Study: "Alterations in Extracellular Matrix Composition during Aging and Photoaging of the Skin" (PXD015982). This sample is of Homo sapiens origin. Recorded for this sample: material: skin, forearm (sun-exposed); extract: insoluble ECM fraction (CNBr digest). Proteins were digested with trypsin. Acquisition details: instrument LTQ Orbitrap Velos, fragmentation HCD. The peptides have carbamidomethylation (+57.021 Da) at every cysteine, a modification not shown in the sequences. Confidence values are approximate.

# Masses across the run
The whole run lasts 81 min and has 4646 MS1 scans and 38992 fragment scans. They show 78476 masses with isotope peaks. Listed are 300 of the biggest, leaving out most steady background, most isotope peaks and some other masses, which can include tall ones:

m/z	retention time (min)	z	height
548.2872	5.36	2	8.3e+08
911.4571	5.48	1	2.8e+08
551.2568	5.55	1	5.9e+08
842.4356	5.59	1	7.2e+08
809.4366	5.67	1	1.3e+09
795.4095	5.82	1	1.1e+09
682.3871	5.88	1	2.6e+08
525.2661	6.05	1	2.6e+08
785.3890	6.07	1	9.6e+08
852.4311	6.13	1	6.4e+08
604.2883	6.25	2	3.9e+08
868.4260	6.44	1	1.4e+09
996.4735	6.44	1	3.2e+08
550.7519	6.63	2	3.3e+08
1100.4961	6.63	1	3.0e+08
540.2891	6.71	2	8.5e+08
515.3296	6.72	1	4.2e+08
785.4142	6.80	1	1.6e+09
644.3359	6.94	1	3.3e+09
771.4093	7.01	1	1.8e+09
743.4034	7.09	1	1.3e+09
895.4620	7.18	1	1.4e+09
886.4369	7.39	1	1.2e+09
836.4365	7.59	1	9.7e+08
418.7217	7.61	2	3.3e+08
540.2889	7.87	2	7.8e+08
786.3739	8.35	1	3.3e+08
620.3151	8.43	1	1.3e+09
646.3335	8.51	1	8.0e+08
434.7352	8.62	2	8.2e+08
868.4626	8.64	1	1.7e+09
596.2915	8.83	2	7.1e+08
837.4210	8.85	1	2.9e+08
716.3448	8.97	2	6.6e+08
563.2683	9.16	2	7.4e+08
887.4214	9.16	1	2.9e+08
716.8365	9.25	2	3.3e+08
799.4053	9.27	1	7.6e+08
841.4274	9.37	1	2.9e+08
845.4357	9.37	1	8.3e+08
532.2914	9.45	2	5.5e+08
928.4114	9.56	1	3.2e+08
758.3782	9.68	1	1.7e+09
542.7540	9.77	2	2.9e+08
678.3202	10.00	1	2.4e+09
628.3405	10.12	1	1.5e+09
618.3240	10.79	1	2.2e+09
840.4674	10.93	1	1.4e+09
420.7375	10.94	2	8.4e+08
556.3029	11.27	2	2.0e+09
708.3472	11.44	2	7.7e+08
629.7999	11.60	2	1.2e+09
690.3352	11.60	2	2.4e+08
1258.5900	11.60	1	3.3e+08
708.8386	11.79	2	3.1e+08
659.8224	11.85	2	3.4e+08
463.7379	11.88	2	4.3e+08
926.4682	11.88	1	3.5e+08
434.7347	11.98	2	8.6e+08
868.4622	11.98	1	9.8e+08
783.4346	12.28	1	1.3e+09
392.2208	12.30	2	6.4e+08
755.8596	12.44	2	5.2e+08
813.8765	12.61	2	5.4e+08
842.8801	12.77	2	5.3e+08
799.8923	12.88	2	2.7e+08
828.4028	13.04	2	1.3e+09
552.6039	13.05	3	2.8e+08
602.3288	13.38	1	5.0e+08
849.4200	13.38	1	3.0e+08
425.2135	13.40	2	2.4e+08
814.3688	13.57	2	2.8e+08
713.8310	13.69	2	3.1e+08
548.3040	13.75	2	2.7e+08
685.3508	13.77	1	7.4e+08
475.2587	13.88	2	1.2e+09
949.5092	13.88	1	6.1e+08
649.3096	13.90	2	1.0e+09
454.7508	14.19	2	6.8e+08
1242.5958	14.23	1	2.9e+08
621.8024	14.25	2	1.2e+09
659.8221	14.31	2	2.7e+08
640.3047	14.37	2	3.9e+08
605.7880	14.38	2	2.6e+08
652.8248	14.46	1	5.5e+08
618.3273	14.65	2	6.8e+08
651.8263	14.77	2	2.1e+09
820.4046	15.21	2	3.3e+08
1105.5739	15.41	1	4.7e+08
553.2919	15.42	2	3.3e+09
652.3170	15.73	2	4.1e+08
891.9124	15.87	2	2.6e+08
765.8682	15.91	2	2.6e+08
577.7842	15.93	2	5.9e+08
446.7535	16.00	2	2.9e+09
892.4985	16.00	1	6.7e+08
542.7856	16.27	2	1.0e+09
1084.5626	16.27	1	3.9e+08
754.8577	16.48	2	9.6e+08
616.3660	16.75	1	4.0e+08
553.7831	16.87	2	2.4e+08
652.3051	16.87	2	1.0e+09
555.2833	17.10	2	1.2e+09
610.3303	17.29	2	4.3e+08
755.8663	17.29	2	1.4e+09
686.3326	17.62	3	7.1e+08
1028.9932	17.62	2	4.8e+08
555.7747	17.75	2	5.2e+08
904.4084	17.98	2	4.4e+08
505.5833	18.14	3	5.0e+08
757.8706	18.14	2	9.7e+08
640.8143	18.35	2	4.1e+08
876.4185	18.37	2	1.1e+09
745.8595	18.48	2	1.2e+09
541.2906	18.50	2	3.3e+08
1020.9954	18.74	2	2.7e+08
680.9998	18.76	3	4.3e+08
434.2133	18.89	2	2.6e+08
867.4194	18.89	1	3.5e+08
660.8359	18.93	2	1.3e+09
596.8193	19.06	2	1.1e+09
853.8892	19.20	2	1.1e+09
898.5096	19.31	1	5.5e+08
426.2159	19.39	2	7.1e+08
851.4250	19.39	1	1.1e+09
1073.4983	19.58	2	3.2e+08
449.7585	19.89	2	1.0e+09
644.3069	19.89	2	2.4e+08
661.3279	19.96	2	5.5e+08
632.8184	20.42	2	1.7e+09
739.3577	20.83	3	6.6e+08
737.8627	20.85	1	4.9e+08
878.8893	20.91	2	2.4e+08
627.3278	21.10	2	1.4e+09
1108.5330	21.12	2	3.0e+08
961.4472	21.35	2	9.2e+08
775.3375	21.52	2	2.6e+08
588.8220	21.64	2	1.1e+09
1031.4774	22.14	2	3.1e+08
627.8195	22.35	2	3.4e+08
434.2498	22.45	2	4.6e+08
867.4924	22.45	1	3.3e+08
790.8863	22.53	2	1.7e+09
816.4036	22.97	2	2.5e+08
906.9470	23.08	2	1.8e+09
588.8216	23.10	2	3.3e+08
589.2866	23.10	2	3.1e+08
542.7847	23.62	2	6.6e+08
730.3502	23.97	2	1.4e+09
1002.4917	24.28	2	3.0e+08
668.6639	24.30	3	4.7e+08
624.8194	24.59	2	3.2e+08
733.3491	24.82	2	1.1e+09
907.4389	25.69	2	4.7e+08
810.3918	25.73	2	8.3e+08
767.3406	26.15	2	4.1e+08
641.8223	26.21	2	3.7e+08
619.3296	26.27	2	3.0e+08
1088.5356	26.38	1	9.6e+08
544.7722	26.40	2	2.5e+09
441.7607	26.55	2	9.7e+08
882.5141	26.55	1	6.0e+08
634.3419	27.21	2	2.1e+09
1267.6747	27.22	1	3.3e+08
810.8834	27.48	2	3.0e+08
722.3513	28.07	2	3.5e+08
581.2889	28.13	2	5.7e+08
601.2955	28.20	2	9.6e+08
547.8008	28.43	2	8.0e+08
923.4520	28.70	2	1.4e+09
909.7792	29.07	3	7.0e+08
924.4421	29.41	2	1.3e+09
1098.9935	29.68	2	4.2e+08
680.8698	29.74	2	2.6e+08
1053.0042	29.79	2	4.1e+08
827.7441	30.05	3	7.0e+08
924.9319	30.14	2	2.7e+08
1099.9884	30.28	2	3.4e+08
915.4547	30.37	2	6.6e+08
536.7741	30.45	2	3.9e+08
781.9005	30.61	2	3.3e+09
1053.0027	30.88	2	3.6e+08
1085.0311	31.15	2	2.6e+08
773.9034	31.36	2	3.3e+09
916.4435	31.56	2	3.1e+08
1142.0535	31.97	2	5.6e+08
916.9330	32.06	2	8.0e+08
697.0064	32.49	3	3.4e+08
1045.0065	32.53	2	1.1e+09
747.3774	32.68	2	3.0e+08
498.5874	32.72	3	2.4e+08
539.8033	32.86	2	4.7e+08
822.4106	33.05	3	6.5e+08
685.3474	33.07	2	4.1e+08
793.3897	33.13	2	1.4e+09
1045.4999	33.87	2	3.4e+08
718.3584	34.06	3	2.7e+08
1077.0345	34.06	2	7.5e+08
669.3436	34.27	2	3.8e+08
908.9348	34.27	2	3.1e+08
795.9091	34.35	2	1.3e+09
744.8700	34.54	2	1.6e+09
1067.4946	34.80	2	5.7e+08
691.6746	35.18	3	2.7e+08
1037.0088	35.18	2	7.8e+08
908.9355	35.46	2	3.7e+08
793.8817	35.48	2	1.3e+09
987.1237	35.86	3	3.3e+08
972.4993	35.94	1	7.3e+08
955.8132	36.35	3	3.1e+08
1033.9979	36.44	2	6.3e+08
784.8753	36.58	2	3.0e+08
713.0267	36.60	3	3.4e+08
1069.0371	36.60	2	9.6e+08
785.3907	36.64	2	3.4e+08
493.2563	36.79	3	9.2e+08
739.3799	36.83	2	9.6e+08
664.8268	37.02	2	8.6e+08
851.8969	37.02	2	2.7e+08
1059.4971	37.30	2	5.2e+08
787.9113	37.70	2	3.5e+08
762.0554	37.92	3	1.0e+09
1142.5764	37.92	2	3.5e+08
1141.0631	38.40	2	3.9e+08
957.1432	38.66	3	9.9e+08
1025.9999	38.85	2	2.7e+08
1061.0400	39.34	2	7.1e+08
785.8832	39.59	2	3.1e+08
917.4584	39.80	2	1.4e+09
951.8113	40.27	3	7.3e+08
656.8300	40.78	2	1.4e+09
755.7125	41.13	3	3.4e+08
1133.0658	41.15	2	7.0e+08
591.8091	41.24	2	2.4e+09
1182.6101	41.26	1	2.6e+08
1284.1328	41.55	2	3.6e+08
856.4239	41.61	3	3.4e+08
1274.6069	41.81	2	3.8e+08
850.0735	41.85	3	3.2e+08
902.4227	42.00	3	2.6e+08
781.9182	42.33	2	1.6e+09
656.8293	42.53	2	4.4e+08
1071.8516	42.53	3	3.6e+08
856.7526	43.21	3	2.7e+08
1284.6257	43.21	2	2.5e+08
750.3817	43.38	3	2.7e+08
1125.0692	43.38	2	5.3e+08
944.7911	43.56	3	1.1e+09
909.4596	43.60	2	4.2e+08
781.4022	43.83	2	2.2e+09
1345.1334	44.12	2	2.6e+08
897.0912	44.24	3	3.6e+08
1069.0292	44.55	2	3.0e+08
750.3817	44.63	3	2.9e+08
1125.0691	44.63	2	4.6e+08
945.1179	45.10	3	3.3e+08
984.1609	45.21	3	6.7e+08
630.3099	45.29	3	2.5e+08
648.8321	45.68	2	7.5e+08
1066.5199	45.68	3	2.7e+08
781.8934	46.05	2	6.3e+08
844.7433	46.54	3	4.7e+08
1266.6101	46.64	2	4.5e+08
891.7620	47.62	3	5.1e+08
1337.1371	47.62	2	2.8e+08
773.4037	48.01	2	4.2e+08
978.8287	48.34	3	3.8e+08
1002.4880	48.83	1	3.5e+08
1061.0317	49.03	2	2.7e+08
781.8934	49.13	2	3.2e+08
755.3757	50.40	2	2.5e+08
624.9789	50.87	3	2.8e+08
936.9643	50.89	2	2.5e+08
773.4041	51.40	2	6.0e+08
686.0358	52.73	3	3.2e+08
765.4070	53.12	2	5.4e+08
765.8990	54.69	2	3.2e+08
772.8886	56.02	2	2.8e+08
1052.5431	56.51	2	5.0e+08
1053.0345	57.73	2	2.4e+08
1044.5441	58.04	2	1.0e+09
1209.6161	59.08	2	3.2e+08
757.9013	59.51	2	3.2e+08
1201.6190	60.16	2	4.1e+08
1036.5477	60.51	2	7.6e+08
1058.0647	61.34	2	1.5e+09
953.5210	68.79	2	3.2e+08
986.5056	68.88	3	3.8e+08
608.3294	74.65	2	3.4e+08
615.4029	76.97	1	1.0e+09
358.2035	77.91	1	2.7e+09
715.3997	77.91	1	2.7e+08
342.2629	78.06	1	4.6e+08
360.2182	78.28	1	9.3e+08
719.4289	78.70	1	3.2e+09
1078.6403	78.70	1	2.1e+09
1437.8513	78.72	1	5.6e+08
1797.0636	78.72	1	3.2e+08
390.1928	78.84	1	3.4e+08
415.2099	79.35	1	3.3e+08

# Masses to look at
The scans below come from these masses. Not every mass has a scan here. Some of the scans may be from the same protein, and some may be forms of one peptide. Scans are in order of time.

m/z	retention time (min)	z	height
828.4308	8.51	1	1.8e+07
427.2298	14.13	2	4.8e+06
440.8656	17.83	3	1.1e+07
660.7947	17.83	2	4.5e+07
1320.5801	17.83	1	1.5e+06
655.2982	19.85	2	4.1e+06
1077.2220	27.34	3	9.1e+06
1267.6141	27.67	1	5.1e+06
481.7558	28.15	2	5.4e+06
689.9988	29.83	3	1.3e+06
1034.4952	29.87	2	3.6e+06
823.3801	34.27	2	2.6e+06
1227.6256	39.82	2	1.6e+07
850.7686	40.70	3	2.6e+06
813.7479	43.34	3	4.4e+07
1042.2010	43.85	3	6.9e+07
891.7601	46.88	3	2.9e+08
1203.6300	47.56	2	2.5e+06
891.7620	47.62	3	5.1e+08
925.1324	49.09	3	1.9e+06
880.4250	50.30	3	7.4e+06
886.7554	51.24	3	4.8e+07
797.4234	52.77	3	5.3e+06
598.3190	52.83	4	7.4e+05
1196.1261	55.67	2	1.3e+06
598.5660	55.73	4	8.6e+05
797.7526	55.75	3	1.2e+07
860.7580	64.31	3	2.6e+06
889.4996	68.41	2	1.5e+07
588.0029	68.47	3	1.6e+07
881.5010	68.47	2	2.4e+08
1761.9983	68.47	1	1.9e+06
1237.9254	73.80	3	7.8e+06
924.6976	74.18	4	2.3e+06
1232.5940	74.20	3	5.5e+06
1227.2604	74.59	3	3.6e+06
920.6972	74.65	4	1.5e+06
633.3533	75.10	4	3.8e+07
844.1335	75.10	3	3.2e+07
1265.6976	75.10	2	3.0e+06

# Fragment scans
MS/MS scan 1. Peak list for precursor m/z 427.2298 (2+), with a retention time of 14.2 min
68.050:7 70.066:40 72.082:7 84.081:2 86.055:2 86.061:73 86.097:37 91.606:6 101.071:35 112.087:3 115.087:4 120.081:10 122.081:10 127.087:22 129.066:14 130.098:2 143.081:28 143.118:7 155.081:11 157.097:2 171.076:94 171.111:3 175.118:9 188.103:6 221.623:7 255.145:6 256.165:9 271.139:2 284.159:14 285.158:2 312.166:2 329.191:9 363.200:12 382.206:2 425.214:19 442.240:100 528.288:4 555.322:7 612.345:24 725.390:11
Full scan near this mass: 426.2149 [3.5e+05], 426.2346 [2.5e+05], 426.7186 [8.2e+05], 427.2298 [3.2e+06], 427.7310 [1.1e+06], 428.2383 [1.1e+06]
Fragment annotation: 175.118 is y1, 329.191 is y3, 442.240 is y4, 221.623 is y4^2, 555.322 is y5, 612.345 is y6, 255.145 is y2-NH3, 312.166 is y3-NH3, 425.214 is y4-NH3, 284.159 is int. GLP[+15.9949], 70.066 is immonium P, 86.097 is immonium L/I, 112.087 is immonium R-NH3
Match: GSPGLP[+15.9949]GPR
How sure: medium
Also possible: nothing close

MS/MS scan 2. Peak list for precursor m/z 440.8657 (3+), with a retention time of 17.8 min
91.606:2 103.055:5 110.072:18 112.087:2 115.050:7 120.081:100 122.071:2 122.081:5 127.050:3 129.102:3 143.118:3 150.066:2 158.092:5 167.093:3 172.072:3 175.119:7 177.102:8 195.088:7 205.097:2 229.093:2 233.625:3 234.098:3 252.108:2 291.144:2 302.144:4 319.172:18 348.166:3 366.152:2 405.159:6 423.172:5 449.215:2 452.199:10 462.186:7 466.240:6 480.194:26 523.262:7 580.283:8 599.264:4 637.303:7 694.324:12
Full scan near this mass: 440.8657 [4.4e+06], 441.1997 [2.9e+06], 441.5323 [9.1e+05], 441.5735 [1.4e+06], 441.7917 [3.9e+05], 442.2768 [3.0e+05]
Fragment annotation: 175.119 is y1, 319.172 is y3, 466.240 is y4, 233.625 is y4^2, 523.262 is y5, 580.283 is y6, 637.303 is y7, 694.324 is y8, 195.088 is b2, 252.108 is b3, 366.152 is b5, 423.172 is b6, 480.194 is b7, 158.092 is y1-NH3, 302.144 is y3-NH3, 449.215 is y4-NH3, 234.098 is b3-H2O, 405.159 is b6-H2O, 462.186 is b7-H2O, 167.093 is a2, 452.199 is a7, 115.050 is int. GG, 172.072 is int. GGG, 177.102 is int. GF-CO, 205.097 is int. GF, 229.093 is int. GGGG, 110.072 is immonium H, 112.087 is immonium R-NH3, 120.081 is immonium F
Match: HGGGGGGFGGGGFGSR
How sure: high
Also possible: nothing close

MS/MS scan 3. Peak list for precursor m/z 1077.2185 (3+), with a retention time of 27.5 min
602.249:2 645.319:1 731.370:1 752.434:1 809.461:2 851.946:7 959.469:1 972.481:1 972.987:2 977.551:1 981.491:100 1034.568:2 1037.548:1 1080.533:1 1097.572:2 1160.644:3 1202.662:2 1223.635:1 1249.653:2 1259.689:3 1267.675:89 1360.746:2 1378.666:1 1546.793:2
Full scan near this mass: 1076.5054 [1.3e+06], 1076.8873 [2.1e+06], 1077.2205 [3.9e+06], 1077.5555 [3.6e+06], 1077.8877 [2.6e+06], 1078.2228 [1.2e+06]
Fragment annotation: none made
Match: not identified

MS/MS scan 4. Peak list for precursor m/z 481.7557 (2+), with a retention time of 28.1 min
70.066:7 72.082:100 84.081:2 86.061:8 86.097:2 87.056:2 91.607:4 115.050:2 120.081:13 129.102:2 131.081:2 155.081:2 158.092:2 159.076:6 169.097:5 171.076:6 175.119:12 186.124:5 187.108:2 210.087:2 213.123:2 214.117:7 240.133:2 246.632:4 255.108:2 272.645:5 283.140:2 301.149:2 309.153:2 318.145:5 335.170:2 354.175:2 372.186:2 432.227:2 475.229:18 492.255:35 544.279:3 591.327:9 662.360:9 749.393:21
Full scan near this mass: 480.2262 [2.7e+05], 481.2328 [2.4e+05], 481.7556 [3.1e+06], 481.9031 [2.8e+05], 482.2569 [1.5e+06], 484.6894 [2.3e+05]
Fragment annotation: 175.119 is y1, 492.255 is y4, 591.327 is y5, 662.360 is y6, 749.393 is y7, 115.050 is b2, 214.117 is b3, 301.149 is b4, 372.186 is b5, 158.092 is y1-NH3, 475.229 is y4-NH3, 283.140 is b4-H2O, 354.175 is b5-H2O, 87.056 is a2, 186.124 is a3, 131.081 is int. SA-CO, 159.076 is int. SA, 169.097 is int. VS-H2O, 171.076 is int. P[+15.9949]G, 187.108 is int. VS, 213.123 is int. VP[+15.9949], 318.145 is int. P[+15.9949]GF, 70.066 is immonium P, 72.082 is immonium V, 120.081 is immonium F
Match: GGVSAVP[+15.9949]GFR
How sure: medium
Also possible: nothing close

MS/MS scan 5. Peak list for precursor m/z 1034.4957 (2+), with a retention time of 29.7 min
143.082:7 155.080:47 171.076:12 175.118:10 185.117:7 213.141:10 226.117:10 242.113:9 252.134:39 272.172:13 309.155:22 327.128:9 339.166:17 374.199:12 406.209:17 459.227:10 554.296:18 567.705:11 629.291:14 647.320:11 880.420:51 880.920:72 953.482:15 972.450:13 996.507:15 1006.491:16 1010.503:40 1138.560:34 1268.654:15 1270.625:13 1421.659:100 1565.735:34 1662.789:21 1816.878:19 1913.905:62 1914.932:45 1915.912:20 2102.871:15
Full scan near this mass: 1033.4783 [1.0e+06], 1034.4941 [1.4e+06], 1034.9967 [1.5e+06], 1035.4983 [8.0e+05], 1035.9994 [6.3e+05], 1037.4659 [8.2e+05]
Fragment annotation: 175.118 is y1, 272.172 is y2, 554.296 is y6, 953.482 is y11, 1010.503 is y12, 1138.560 is y13, 1421.659 is y16, 1565.735 is y18, 1662.789 is y19, 880.420 is y20^2, 1816.878 is y21, 1913.905 is y22, 155.080 is b2, 252.134 is b3, 309.155 is b4, 406.209 is b5, 647.320 is b8, 226.117 is int. GPA, 242.113 is int. PGS, 339.166 is int. PPGS, 880.920 is y20^2 M+1
Match: GPPGPPGSPGEQGPSGASGPAGPR
How sure: high
Also possible: nothing close

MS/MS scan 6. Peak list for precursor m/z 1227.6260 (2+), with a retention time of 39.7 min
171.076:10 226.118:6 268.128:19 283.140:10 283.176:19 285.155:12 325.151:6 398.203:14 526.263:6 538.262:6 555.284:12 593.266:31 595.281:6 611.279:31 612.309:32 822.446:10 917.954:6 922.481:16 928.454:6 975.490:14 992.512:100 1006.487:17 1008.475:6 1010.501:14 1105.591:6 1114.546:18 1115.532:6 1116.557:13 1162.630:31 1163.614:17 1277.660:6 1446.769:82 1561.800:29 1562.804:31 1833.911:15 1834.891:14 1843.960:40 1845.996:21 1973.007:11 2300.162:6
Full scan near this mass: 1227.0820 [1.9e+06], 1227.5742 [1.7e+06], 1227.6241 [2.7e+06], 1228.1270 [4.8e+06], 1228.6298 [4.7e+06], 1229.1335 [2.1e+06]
Fragment annotation: 555.284 is y5, 612.309 is y6, 822.446 is y8, 992.512 is y10, 1105.591 is y11, 1162.630 is y12, 1446.769 is y15, 1561.800 is y16, 1843.960 is y19, 922.481 is y19^2, 2300.162 is y25, 268.128 is b3, 325.151 is b4, 611.279 is b8, 1008.475 is b12, 538.262 is y5-NH3, 595.281 is y6-NH3, 975.490 is y10-NH3, 593.266 is b8-H2O, 171.076 is int. P[+15.9949]G, 226.118 is int. GAP, 283.140 is int. GAPG, 283.176 is int. PGK, 285.155 is int. GLN, 398.203 is int. PGKD, 1562.804 is y16 M+1
Match: GPP[+15.9949]GSAGAPGKDGLNGLP[+15.9949]GPIGP[+15.9949]P[+15.9949]GPR
How sure: very low
Also possible: GPP[+15.9949]GSAGAPGKDGLNGLP[+15.9949]GPIGPP[+15.9949]GP[+15.9949]R (very low)
The fragments leave the site open.

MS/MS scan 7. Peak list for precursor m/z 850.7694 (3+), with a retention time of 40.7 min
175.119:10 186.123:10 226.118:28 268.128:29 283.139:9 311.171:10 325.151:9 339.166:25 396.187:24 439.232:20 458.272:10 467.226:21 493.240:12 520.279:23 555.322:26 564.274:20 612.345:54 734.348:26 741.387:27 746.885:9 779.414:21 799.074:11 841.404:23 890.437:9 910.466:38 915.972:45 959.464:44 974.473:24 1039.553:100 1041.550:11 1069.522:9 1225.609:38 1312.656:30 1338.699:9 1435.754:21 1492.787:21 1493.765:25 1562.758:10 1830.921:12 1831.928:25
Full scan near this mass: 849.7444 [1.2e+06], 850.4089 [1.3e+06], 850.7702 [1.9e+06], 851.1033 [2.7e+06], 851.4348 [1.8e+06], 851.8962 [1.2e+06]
Fragment annotation: 175.119 is y1, 458.272 is y4, 555.322 is y5, 612.345 is y6, 741.387 is y7, 1039.553 is y10, 520.279 is y10^2, 1225.609 is y12, 1338.699 is y13, 1435.754 is y14, 1492.787 is y15, 746.885 is y15^2, 1830.921 is y19, 915.972 is y19^2, 890.437 is b11, 186.123 is int. GK, 226.118 is int. GPA, 268.128 is int. GPP[+15.9949], 283.139 is int. GPAG, 325.151 is int. GPP[+15.9949]G, 339.166 is int. P[+15.9949]GPA, 396.187 is int. P[+15.9949]GPAG, 467.226 is int. P[+15.9949]GPAGA, 493.240 is int. PP[+15.9949]GPAG, 1831.928 is y19 M+1
Match: VGPP[+15.9949]GPAGAP[+15.9949]GPAGPLGEP[+15.9949]GKEGPP[+15.9949]GLR
How sure: very low
Also possible: nothing close

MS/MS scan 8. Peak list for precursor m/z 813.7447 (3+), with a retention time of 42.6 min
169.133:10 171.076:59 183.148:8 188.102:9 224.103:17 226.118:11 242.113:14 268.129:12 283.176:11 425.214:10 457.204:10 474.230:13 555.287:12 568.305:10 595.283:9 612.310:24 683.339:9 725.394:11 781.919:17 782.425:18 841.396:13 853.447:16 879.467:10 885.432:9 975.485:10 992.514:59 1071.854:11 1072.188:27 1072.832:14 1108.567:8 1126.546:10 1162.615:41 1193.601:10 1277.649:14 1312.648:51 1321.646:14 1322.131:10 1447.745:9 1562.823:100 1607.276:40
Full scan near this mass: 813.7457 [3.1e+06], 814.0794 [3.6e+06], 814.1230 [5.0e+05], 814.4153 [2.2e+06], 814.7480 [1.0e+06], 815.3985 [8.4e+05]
Fragment annotation: 1162.615 is b14, 1447.745 is b17, 885.432 is b21-H2O^2
Match: GLPGAVGEPGAKGAMGPAGPDGHQGPR picked at isotope +1
How sure: very low
Also possible: nothing close

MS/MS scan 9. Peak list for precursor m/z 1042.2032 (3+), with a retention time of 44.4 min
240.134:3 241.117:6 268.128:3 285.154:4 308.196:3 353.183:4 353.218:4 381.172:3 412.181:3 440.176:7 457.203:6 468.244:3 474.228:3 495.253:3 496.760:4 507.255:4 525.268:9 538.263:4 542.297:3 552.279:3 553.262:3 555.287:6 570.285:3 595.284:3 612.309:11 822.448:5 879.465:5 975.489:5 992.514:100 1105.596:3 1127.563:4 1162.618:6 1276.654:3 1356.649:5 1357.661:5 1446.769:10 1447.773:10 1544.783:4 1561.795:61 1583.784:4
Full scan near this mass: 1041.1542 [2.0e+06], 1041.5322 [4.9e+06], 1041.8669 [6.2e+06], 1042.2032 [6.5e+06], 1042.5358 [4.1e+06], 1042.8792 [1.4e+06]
Fragment annotation: none made
Match: unassigned

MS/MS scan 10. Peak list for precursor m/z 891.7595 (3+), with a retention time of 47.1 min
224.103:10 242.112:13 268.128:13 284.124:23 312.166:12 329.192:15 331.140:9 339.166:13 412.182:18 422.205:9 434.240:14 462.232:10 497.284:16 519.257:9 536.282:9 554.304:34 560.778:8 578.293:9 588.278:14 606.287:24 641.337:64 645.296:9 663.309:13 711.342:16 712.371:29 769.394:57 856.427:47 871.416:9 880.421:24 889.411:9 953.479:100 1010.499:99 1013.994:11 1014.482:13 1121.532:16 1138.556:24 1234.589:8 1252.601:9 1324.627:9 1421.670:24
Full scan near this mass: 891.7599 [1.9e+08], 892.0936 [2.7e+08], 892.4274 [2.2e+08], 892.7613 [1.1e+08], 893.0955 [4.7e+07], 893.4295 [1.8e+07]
Fragment annotation: none made
Match: none found

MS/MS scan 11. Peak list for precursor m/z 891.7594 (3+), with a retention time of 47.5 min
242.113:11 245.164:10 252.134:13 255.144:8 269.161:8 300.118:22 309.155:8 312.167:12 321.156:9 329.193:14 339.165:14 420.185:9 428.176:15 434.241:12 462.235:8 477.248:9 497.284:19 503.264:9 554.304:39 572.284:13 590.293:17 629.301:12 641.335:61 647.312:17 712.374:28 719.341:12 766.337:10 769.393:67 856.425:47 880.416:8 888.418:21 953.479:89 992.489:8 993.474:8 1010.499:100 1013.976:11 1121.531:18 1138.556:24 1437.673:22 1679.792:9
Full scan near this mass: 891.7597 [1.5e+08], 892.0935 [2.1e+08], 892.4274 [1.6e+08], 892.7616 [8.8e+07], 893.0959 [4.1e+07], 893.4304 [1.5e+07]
Compared with scan 5, this peptide measures about 605.28 Da heavier. Shared peaks include scan 5's y6, y11, y12 and y13.
Fragment annotation: 329.193 is y3, 497.284 is y5, 554.304 is y6, 641.335 is y7, 712.374 is y8, 769.393 is y9, 856.425 is y10, 953.479 is y11, 477.248 is y11^2, 1010.499 is y12, 1138.556 is y13, 1437.673 is y16, 719.341 is y16^2, 888.418 is y20^2, 1013.976 is y23^2, 462.235 is b5, 590.293 is b6, 647.312 is b7, 255.144 is y2-NH3, 312.167 is y3-NH3, 992.489 is y12-H2O, 993.474 is y12-NH3, 1121.531 is y13-NH3, 572.284 is b6-H2O, 629.301 is b7-H2O, 434.241 is a5, 242.113 is int. PGS, 252.134 is int. GPP, 300.118 is int. P[+15.9949]GE, 309.155 is int. GPPG, 339.165 is int. PPGS, 428.176 is int. P[+15.9949]GEQ, 503.264 is int. PPGPPG
Match: GFSGLQGPPGPPGSP[+15.9949]GEQGPSGASGPAGPR
How sure: medium
Also possible: nothing close

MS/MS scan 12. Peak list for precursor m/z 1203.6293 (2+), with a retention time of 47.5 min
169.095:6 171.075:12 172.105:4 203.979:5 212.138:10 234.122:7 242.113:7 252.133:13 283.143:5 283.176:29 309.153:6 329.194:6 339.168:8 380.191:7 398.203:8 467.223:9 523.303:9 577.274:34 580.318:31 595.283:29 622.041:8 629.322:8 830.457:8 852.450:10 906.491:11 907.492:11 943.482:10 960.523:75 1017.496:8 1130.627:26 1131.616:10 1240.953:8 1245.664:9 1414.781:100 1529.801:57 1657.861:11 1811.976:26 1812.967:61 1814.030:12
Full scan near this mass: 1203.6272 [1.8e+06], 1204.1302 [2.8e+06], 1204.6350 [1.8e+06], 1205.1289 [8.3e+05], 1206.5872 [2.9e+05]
Fragment annotation: 329.194 is y3, 523.303 is y5, 580.318 is y6, 960.523 is y10, 1130.627 is y12, 1414.781 is y15, 1529.801 is y16, 1811.976 is y19, 906.491 is y19^2, 252.133 is b3, 309.153 is b4, 467.223 is b6, 595.283 is b8, 830.457 is y9-NH3, 943.482 is y10-NH3, 234.122 is b3-H2O, 577.274 is b8-H2O, 169.095 is int. AP, 171.075 is int. P[+15.9949]G, 242.113 is int. PGS, 283.176 is int. PGK, 398.203 is int. PGKD
Match: GPPGSAGAPGKDGLNGLP[+15.9949]GPIGPPGPR
How sure: very low
Also possible: nothing close

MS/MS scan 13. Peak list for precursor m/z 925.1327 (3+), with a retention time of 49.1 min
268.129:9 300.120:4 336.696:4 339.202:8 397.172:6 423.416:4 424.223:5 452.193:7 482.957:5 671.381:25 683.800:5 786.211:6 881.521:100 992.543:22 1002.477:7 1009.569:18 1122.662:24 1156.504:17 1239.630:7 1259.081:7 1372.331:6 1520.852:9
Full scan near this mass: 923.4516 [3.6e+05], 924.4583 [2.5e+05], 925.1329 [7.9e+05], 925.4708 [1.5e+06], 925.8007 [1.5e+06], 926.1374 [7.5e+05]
Fragment annotation: 671.381 is y6, 881.521 is y8, 1009.569 is y9, 1122.662 is y10, 1520.852 is y14, 452.193 is b5, 1156.504 is b13, 683.800 is b15^2, 992.543 is y9-NH3, 268.129 is int. P[+15.9949]GP, 300.120 is int. P[+15.9949]GE, 339.202 is int. IQP, 397.172 is int. PP[+15.9949]GE
Match: GEAGHP[+15.9949]GPP[+15.9949]GPP[+15.9949]GPP[+15.9949]GEVIQPLPIQASR
How sure: very low
Also possible: nothing close

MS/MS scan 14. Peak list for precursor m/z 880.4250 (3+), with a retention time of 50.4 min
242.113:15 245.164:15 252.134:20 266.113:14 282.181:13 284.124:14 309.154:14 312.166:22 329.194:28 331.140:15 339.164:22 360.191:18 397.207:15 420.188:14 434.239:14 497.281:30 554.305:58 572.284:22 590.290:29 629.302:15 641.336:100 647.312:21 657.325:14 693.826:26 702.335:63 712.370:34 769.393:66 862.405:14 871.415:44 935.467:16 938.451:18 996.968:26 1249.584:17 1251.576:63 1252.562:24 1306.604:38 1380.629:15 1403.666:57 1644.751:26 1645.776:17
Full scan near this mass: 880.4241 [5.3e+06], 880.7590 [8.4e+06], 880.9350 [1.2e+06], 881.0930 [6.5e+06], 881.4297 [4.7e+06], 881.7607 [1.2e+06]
Fragment annotation: 329.194 is y3, 497.281 is y5, 554.305 is y6, 641.336 is y7, 712.370 is y8, 769.393 is y9, 935.467 is y11, 1249.584 is y14, 1306.604 is y15, 1403.666 is y16, 702.335 is y16^2, 1644.751 is y19, 871.415 is y20^2, 996.968 is y23^2, 590.290 is b6, 647.312 is b7, 312.166 is y3-NH3, 693.826 is y16-NH3^2, 862.405 is y20-H2O^2, 331.140 is b4-H2O, 572.284 is b6-H2O, 629.302 is b7-H2O, 242.113 is int. PGS, 252.134 is int. GPP, 266.113 is int. PGE-H2O, 284.124 is int. PGE, 309.154 is int. GPPG, 339.164 is int. PPGS
Match: GFSGLQGPPGPPGSPGEQGPS[-18.0106]GASGPAGPR
How sure: very low
Also possible: GFSGLQGPPGPPGSPGE[-18.0106]QGPSGASGPAGPR (very low)
The fragments leave the site open.

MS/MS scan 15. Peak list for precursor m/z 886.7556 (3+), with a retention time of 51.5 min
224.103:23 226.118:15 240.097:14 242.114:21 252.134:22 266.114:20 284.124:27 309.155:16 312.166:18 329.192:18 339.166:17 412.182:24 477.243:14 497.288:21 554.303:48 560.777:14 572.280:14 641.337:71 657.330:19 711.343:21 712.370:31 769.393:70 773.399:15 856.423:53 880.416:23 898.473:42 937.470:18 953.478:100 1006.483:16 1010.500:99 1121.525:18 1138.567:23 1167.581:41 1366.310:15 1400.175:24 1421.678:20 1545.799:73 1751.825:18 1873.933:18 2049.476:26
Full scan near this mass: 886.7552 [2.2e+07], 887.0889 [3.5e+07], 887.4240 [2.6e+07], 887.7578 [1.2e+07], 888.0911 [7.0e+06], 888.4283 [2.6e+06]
Fragment annotation: 329.192 is y3, 497.288 is y5, 554.303 is y6, 641.337 is y7, 712.370 is y8, 769.393 is y9, 856.423 is y10, 953.478 is y11, 477.243 is y11^2, 1010.500 is y12, 1138.567 is y13, 1421.678 is y16, 711.343 is y16^2, 880.416 is y20^2, 312.166 is y3-NH3, 1121.525 is y13-NH3, 560.777 is y13-H2O^2, 224.103 is int. PGS-H2O, 226.118 is int. GPA, 242.114 is int. PGS, 252.134 is int. GPP, 284.124 is int. Q[+0.9840]GP, 309.155 is int. GPPG, 339.166 is int. PPGS, 412.182 is int. PGEQ
Match: GFSGLQ[+0.9840]GPPGPPGSPGEQGPSGASGPAGPR
How sure: low
Also possible: nothing close

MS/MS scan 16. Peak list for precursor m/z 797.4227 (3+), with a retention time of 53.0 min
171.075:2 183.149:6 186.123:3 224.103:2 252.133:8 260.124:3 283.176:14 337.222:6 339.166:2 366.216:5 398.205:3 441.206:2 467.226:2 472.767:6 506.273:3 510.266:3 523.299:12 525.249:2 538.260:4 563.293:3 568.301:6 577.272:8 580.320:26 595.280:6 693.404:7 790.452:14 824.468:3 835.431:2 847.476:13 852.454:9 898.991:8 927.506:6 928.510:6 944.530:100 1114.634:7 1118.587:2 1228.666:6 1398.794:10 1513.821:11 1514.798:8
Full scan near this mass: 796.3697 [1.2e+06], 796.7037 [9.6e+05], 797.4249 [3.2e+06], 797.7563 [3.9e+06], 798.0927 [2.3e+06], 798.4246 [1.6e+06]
Fragment annotation: 523.299 is y5, 580.320 is y6, 693.404 is y7, 790.452 is y8, 847.476 is y9, 944.530 is y10, 472.767 is y10^2, 1114.634 is y12, 1228.666 is y13, 1398.794 is y15, 1513.821 is y16, 1118.587 is y25^2, 252.133 is b3, 467.226 is b6, 595.280 is b8, 525.249 is b13^2, 506.273 is y5-NH3, 563.293 is y6-NH3, 927.506 is y10-NH3, 577.272 is b8-H2O, 186.123 is int. GK, 283.176 is int. PGK, 339.166 is int. PPGS, 398.205 is int. PGKD, 441.206 is int. PGSAGA, 928.510 is y10-NH3 M+1
Match: GPPGSAGAPGKDGLNGLPGPIGPPGPR
How sure: high
Also possible: nothing close

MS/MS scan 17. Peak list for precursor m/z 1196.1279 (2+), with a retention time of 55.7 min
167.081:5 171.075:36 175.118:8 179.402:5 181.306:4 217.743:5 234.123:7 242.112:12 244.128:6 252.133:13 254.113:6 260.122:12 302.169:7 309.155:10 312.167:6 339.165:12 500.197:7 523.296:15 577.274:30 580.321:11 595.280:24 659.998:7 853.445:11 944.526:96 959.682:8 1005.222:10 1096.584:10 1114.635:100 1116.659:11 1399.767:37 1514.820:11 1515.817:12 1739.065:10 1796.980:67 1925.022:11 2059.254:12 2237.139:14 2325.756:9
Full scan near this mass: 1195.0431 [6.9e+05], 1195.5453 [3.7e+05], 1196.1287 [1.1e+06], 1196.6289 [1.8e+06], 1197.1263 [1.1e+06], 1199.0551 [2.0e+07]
Against scan 16, this peptide measures about 0.99 Da heavier. Shared peaks include scan 16's b3, b8, y5, y6, y10 and y12. Shifted by that mass: scan 16's y15 to 1399.767.
Fragment annotation: 175.118 is y1, 523.296 is y5, 580.321 is y6, 944.526 is y10, 1114.635 is y12, 1399.767 is y15, 1796.980 is y19, 1925.022 is y21, 2237.139 is y25, 252.133 is b3, 309.155 is b4, 595.280 is b8, 312.167 is y3-NH3, 234.123 is b3-H2O, 577.274 is b8-H2O, 242.112 is int. PGS, 244.128 is int. KD, 339.165 is int. PPGS
Match: GPPGSAGAPGKDGLN[+0.9840]GLPGPIGPPGPR
How sure: fairly high
Also possible: nothing close

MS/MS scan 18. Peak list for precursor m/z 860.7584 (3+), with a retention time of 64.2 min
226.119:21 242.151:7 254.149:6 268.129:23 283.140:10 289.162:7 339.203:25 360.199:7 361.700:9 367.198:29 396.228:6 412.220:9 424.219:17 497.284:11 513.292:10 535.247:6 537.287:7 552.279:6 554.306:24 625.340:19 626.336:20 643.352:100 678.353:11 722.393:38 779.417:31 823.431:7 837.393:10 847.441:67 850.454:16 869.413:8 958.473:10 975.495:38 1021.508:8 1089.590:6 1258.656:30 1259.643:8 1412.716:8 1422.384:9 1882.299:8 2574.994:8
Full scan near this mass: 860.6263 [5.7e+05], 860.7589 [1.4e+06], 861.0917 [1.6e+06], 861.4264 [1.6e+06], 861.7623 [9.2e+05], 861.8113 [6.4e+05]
Fragment annotation: 360.199 is y3, 643.352 is y6, 847.441 is y8, 424.219 is y8^2, 975.495 is y9, 1258.656 is y12, 678.353 is y13^2, 1412.716 is y14, 552.279 is b6, 626.336 is y6-NH3, 958.473 is y9-NH3, 535.247 is b6-NH3, 226.119 is int. PQ, 242.151 is int. LQ, 254.149 is int. GPV, 268.129 is int. P[+15.9949]GP, 283.140 is int. GPQ, 367.198 is int. P[+15.9949]GPV, 412.220 is int. P[+15.9949]GLQ
Match: GQP[+15.9949]GPVGPQGYNGPP[+15.9949]GLQGFP[+15.9949]GLQGR
How sure: very low
Also possible: GQPGP[+15.9949]VGPQGYNGPP[+15.9949]GLQGFP[+15.9949]GLQGR (very low)
The fragments leave the site open.

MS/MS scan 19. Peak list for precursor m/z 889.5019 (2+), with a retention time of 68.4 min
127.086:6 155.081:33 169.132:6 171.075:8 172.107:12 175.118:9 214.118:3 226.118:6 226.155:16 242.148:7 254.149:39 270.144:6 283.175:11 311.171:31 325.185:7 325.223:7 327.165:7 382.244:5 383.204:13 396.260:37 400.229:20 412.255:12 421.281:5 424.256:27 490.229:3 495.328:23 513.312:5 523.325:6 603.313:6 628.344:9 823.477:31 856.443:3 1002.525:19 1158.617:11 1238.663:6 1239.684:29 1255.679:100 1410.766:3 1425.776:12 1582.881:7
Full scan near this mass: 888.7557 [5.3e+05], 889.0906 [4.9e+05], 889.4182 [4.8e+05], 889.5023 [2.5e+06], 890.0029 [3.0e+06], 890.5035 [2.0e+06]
Fragment annotation: none made
Match: unknown

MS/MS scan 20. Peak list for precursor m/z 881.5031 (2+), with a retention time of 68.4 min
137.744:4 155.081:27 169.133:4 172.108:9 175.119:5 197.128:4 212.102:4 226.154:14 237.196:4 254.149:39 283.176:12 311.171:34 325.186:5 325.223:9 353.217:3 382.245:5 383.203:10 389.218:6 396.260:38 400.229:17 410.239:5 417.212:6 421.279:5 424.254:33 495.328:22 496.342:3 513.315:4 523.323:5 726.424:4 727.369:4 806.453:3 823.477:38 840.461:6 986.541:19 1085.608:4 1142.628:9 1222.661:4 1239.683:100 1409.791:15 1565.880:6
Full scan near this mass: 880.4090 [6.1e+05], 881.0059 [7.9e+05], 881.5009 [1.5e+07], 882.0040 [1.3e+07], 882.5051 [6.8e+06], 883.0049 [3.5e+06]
Fragment annotation: 175.119 is y1, 400.229 is y4, 513.315 is y5, 726.424 is y8, 823.477 is y9, 986.541 is y10, 1085.608 is y11, 1142.628 is y12, 1239.683 is y13, 1409.791 is y15, 1565.880 is y17, 197.128 is b2, 254.149 is b3, 353.217 is b4, 410.239 is b5, 523.323 is b6, 383.203 is y4-NH3, 806.453 is y9-NH3, 1222.661 is y13-NH3, 169.133 is a2, 226.154 is a3, 325.223 is a4, 382.245 is a5, 495.328 is a6, 155.081 is int. PG, 212.102 is int. PGG, 311.171 is int. PGVG, 325.186 is int. GLPG, 417.212 is int. PGVY, 424.254 is int. PGVGL
Match: VPGVGLPGVYPGGVLPGAR
How sure: high
Also possible: nothing close

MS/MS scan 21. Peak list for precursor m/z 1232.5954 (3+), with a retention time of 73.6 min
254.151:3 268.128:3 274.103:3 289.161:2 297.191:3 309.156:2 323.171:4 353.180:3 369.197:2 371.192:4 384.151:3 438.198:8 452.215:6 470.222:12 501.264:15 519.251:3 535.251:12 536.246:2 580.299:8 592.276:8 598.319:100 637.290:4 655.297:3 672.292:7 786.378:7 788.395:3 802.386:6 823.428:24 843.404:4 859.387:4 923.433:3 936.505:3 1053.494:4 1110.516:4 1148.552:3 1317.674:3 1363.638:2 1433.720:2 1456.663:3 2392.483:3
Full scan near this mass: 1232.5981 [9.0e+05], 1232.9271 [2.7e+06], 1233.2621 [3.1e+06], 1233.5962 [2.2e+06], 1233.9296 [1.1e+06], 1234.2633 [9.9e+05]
Fragment annotation: 501.264 is y4, 598.319 is y5, 823.428 is y7, 936.505 is y8, 1317.674 is y11, 274.103 is b3, 655.297 is b8, 1456.663 is b17, 580.299 is y5-H2O, 384.151 is b5-H2O, 637.290 is b8-H2O, 254.151 is int. GPV, 268.128 is int. GPP[+15.9949], 309.156 is int. GPPG, 323.171 is int. PQP, 353.180 is int. PPSA, 452.215 is int. PPQE, 519.251 is int. P[+15.9949]GPPGP, 535.251 is int. P[+15.9949]P[+15.9949]GPPG
Match: TGDAGPVGPP[+15.9949]GP[+15.9949]P[+15.9949]GPPGPPGPPSAGFDFSFLPQPPQEK
How sure: very low
Also possible: TGDAGPVGP[+15.9949]P[+15.9949]GPP[+15.9949]GPPGPPGPPSAGFDFSFLPQPPQEK (very low); TGDAGPVGPP[+15.9949]GP[+15.9949]PGPP[+15.9949]GPPGPPSAGFDFSFLPQPPQEK (very low); TGDAGPVGP[+15.9949]P[+15.9949]GPPGPP[+15.9949]GPPGPPSAGFDFSFLPQPPQEK (very low)
The fragments leave the site open.

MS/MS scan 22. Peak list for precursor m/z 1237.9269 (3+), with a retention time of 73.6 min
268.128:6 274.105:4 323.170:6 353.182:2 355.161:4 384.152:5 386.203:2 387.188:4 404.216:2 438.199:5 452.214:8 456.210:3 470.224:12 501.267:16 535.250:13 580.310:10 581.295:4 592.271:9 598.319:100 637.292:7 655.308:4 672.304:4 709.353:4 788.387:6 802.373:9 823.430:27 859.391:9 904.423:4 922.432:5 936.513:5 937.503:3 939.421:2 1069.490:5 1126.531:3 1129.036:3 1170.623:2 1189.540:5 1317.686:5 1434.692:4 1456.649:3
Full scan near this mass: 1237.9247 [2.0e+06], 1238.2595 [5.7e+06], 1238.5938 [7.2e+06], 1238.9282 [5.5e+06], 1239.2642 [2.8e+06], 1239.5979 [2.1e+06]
Fragment annotation: 404.216 is y3, 501.267 is y4, 598.319 is y5, 823.430 is y7, 936.513 is y8, 1170.623 is y10, 1317.686 is y11, 274.105 is b3, 655.308 is b8, 922.432 is b11, 1189.540 is b14, 1456.649 is b17, 386.203 is y3-H2O, 387.188 is y3-NH3, 580.310 is y5-H2O, 581.295 is y5-NH3, 709.353 is y6-NH3, 384.152 is b5-H2O, 637.292 is b8-H2O, 904.423 is b11-H2O, 268.128 is int. GPP[+15.9949], 323.170 is int. PQP, 353.182 is int. PPSA, 355.161 is int. PQE, 438.199 is int. P[+15.9949]GPP[+15.9949]G, 452.214 is int. PPQE, 535.250 is int. PP[+15.9949]GPP[+15.9949]G
Match: TGDAGPVGPP[+15.9949]GPP[+15.9949]GP[+15.9949]PGP[+15.9949]PGPPSAGFDFSFLPQPPQEK
How sure: very low
Also possible: nothing close

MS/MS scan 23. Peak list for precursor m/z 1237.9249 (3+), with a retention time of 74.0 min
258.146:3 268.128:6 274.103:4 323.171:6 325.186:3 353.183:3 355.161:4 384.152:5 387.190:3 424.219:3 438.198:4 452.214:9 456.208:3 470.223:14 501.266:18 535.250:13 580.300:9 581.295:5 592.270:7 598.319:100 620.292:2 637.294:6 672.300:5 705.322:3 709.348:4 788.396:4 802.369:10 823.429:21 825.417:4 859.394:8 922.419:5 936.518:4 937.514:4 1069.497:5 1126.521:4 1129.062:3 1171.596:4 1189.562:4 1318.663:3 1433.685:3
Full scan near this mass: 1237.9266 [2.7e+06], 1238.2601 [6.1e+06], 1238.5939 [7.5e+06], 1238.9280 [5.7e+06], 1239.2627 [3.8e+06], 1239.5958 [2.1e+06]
Fragment annotation: 501.266 is y4, 598.319 is y5, 823.429 is y7, 936.518 is y8, 274.103 is b3, 922.419 is b11, 258.146 is y2-H2O, 387.190 is y3-NH3, 581.295 is y5-NH3, 709.348 is y6-NH3, 384.152 is b5-H2O, 637.294 is b8-H2O, 268.128 is int. GPP[+15.9949], 323.171 is int. PQP, 325.186 is int. AGPV, 353.183 is int. PPSA, 355.161 is int. PQE, 438.198 is int. P[+15.9949]GPP[+15.9949]G, 452.214 is int. PPQE, 535.250 is int. PP[+15.9949]GPP[+15.9949]G, 937.514 is y8 M+1
Match: TGDAGPVGPP[+15.9949]GPP[+15.9949]GPP[+15.9949]GP[+15.9949]PGPPSAGFDFSFLPQPPQEK
How sure: very low
Also possible: TGDAGPVGPP[+15.9949]GP[+15.9949]PGPP[+15.9949]GPP[+15.9949]GPPSAGFDFSFLPQPPQEK (very low)
The fragments leave the site open.

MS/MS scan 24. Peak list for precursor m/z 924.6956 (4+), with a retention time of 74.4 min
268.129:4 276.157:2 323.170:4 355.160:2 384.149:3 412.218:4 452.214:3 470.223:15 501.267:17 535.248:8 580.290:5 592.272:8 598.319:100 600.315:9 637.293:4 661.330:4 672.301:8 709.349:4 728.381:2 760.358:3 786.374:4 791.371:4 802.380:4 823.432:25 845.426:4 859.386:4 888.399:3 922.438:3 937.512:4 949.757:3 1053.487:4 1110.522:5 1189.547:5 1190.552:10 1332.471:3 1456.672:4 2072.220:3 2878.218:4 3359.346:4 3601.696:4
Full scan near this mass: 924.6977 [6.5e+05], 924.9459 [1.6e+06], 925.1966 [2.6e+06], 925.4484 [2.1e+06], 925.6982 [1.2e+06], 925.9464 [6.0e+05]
Fragment annotation: 276.157 is y2, 501.267 is y4, 598.319 is y5, 823.432 is y7, 412.218 is y7^2, 922.438 is b11, 1189.547 is b14, 1456.672 is b17, 709.349 is y6-NH3, 845.426 is y15-H2O^2, 384.149 is b5-H2O, 637.293 is b8-H2O, 268.129 is int. GPP[+15.9949], 323.170 is int. PQP, 355.160 is int. PQE, 452.214 is int. PPQE, 535.248 is int. PP[+15.9949]GP[+15.9949]PG
Match: TGDAGPVGPP[+15.9949]GP[+15.9949]PGP[+15.9949]PGPPGPPSAGFDFSFLPQPPQEK
How sure: very low
Also possible: nothing close

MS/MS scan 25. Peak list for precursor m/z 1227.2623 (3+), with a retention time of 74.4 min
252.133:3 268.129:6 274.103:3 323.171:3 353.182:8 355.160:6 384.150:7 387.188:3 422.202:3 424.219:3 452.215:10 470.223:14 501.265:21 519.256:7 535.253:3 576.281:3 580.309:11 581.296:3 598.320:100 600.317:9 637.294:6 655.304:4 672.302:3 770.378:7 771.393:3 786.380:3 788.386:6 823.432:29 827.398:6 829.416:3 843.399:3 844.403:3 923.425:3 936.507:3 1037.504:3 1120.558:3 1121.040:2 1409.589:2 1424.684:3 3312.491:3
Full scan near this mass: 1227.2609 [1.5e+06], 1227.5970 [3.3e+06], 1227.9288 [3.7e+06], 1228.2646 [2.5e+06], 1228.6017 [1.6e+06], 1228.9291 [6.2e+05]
Fragment annotation: none made
Match: not identified

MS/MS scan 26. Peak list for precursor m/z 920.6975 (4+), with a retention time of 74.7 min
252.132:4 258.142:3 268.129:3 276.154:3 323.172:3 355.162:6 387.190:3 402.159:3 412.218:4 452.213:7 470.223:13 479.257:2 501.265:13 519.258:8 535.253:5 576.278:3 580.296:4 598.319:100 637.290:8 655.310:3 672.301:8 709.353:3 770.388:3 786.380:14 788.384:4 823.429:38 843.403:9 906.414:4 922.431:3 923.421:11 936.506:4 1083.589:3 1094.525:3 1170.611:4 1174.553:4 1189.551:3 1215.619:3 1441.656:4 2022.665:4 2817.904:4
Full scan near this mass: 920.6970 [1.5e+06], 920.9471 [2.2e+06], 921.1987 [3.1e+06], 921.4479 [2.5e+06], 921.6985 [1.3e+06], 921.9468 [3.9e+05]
Fragment annotation: none made
Match: no reliable match

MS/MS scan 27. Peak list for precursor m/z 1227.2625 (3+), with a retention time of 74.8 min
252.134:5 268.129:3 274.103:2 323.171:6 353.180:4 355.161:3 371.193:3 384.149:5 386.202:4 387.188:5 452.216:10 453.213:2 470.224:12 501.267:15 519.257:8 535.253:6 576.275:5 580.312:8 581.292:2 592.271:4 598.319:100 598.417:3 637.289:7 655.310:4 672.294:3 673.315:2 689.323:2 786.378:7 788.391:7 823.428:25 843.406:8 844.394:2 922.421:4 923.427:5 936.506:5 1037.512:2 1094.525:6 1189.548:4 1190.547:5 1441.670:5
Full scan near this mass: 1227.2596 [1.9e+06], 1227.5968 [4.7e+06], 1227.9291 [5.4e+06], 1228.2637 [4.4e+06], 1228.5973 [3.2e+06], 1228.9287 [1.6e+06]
Fragment annotation: 501.267 is y4, 598.319 is y5, 823.428 is y7, 936.506 is y8, 274.103 is b3, 655.310 is b8, 922.421 is b11, 1189.548 is b14, 386.202 is y3-H2O, 387.188 is y3-NH3, 580.312 is y5-H2O, 581.292 is y5-NH3, 384.149 is b5-H2O, 637.289 is b8-H2O, 252.134 is int. GPP, 268.129 is int. GPP[+15.9949], 323.171 is int. PQP, 353.180 is int. PPSA, 355.161 is int. PQE, 452.216 is int. PPQE, 519.257 is int. PP[+15.9949]GPPG, 535.253 is int. PP[+15.9949]GPP[+15.9949]G, 923.427 is b11 M+1, 1190.547 is b14 M+1
Match: TGDAGPVGPP[+15.9949]GPP[+15.9949]GPPGPPGPPSAGFDFSFLPQPPQEK
How sure: very low
Also possible: nothing close

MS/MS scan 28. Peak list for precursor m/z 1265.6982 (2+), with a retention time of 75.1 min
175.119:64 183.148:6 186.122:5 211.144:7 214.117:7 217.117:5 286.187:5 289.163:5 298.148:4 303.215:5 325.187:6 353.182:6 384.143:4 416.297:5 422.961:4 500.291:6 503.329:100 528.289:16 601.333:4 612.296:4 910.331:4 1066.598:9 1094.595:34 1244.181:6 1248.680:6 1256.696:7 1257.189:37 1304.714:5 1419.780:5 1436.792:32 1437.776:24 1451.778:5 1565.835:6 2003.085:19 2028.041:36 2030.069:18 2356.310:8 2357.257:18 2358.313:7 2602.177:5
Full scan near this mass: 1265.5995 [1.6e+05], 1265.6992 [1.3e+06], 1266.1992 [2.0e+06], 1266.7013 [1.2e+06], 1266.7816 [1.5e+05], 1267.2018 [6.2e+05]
Fragment annotation: 175.119 is y1, 303.215 is y2, 416.297 is y3, 503.329 is y4, 1436.792 is y12, 1565.835 is y13, 2003.085 is y17, 214.117 is b2, 528.289 is b5, 1094.595 is b10, 1304.714 is b12, 1451.778 is b13, 2028.041 is b18, 286.187 is y2-NH3, 601.333 is y5-NH3, 1419.780 is y12-NH3, 186.122 is a2, 500.291 is a5, 1066.598 is a10, 1256.696 is prec-H2O^2, 1257.189 is prec-NH3^2, 183.148 is int. PI-CO, 211.144 is int. PI, 325.187 is int. PIN
Match: NVGTRPINLEPIFQGYIDSLKR
How sure: fairly high
Also possible: nothing close

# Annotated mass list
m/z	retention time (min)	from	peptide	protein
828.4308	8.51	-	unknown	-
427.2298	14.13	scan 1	GSPGLP[+15.9949]GPR (uncertain)	COL7A1, if the peptide is right
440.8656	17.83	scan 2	HGGGGGGFGGGGFGSR	KRT2 (or a close relative)
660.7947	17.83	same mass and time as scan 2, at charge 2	HGGGGGGFGGGGFGSR	KRT2 (or a close relative)
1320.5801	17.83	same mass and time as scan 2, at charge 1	HGGGGGGFGGGGFGSR	KRT2 (or a close relative)
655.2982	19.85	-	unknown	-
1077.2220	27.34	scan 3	unknown	-
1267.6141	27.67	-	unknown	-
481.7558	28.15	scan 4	GGVSAVP[+15.9949]GFR (uncertain)	COL4A2, if the peptide is right
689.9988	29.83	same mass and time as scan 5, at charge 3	GPPGPPGSPGEQGPSGASGPAGPR	COL1A1
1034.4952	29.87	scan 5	GPPGPPGSPGEQGPSGASGPAGPR	COL1A1
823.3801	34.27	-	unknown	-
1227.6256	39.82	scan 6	GPP[+15.9949]GSAGAPGKDGLNGLP[+15.9949]GPIGP[+15.9949]P[+15.9949]GPR (only a guess)	COL1A1, if the peptide is right
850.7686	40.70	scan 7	VGPP[+15.9949]GPAGAP[+15.9949]GPAGPLGEP[+15.9949]GKEGPP[+15.9949]GLR (only a guess)	COL5A2, if the peptide is right
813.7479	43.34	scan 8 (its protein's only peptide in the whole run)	GLPGAVGEPGAKGAMGPAGPDGHQGPR picked at isotope +1 (only a guess)	COL17A1, if the peptide is right (rests on one peptide)
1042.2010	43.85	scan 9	unknown	-
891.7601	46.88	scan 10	unknown	-
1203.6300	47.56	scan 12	GPPGSAGAPGKDGLNGLP[+15.9949]GPIGPPGPR (only a guess)	COL1A1, if the peptide is right
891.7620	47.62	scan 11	GFSGLQGPPGPPGSP[+15.9949]GEQGPSGASGPAGPR (uncertain)	COL1A1, if the peptide is right
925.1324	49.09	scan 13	GEAGHP[+15.9949]GPP[+15.9949]GPP[+15.9949]GPP[+15.9949]GEVIQPLPIQASR (only a guess)	COL5A1, if the peptide is right
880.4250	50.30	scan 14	GFSGLQGPPGPPGSPGEQGPS[-18.0106]GASGPAGPR (only a guess)	COL1A1, if the peptide is right
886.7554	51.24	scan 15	GFSGLQ[+0.9840]GPPGPPGSPGEQGPSGASGPAGPR (only a guess)	COL1A1, if the peptide is right
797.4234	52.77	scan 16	GPPGSAGAPGKDGLNGLPGPIGPPGPR	COL1A1
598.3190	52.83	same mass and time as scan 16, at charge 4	GPPGSAGAPGKDGLNGLPGPIGPPGPR	COL1A1
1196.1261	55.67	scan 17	GPPGSAGAPGKDGLN[+0.9840]GLPGPIGPPGPR	COL1A1
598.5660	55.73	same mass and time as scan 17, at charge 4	GPPGSAGAPGKDGLN[+0.9840]GLPGPIGPPGPR	COL1A1
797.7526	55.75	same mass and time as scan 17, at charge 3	GPPGSAGAPGKDGLN[+0.9840]GLPGPIGPPGPR	COL1A1
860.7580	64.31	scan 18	GQP[+15.9949]GPVGPQGYNGPP[+15.9949]GLQGFP[+15.9949]GLQGR (only a guess)	COL4A2, if the peptide is right
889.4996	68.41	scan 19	unknown	-
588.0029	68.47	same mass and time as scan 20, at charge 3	VPGVGLPGVYPGGVLPGAR	ELN
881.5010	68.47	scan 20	VPGVGLPGVYPGGVLPGAR	ELN
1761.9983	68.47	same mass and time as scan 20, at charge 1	VPGVGLPGVYPGGVLPGAR	ELN
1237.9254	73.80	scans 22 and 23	TGDAGPVGPP[+15.9949]GPP[+15.9949]GP[+15.9949]PGP[+15.9949]PGPPSAGFDFSFLPQPPQEK (only a guess)	COL1A1, if the peptide is right
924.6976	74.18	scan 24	TGDAGPVGPP[+15.9949]GP[+15.9949]PGP[+15.9949]PGPPGPPSAGFDFSFLPQPPQEK (only a guess)	COL1A1, if the peptide is right
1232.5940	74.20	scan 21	TGDAGPVGPP[+15.9949]GP[+15.9949]P[+15.9949]GPPGPPGPPSAGFDFSFLPQPPQEK (only a guess)	COL1A1, if the peptide is right
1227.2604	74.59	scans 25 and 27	TGDAGPVGPP[+15.9949]GPP[+15.9949]GPPGPPGPPSAGFDFSFLPQPPQEK (only a guess)	COL1A1, if the peptide is right
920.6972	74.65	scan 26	unknown	-
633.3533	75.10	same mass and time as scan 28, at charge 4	NVGTRPINLEPIFQGYIDSLKR	KRT2 (or a close relative)
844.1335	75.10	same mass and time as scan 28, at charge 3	NVGTRPINLEPIFQGYIDSLKR	KRT2 (or a close relative)
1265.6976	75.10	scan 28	NVGTRPINLEPIFQGYIDSLKR	KRT2 (or a close relative)

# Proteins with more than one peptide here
- Scans 2 and 28: 2 peptides of Keratin, type II cytoskeletal 2 epidermal (KRT2, P35908). These scans cover residues 46-61 and 217-238 of its 639 residues.
- Scans 5, 16 and 17: 2 peptides of Collagen alpha-1(I) chain (COL1A1, P02452). These scans cover residues 1118-1168 of its 1464 residues. Scans 6, 11, 12, 14, 15, 21, 22, 23, 24 and 27 may belong here too.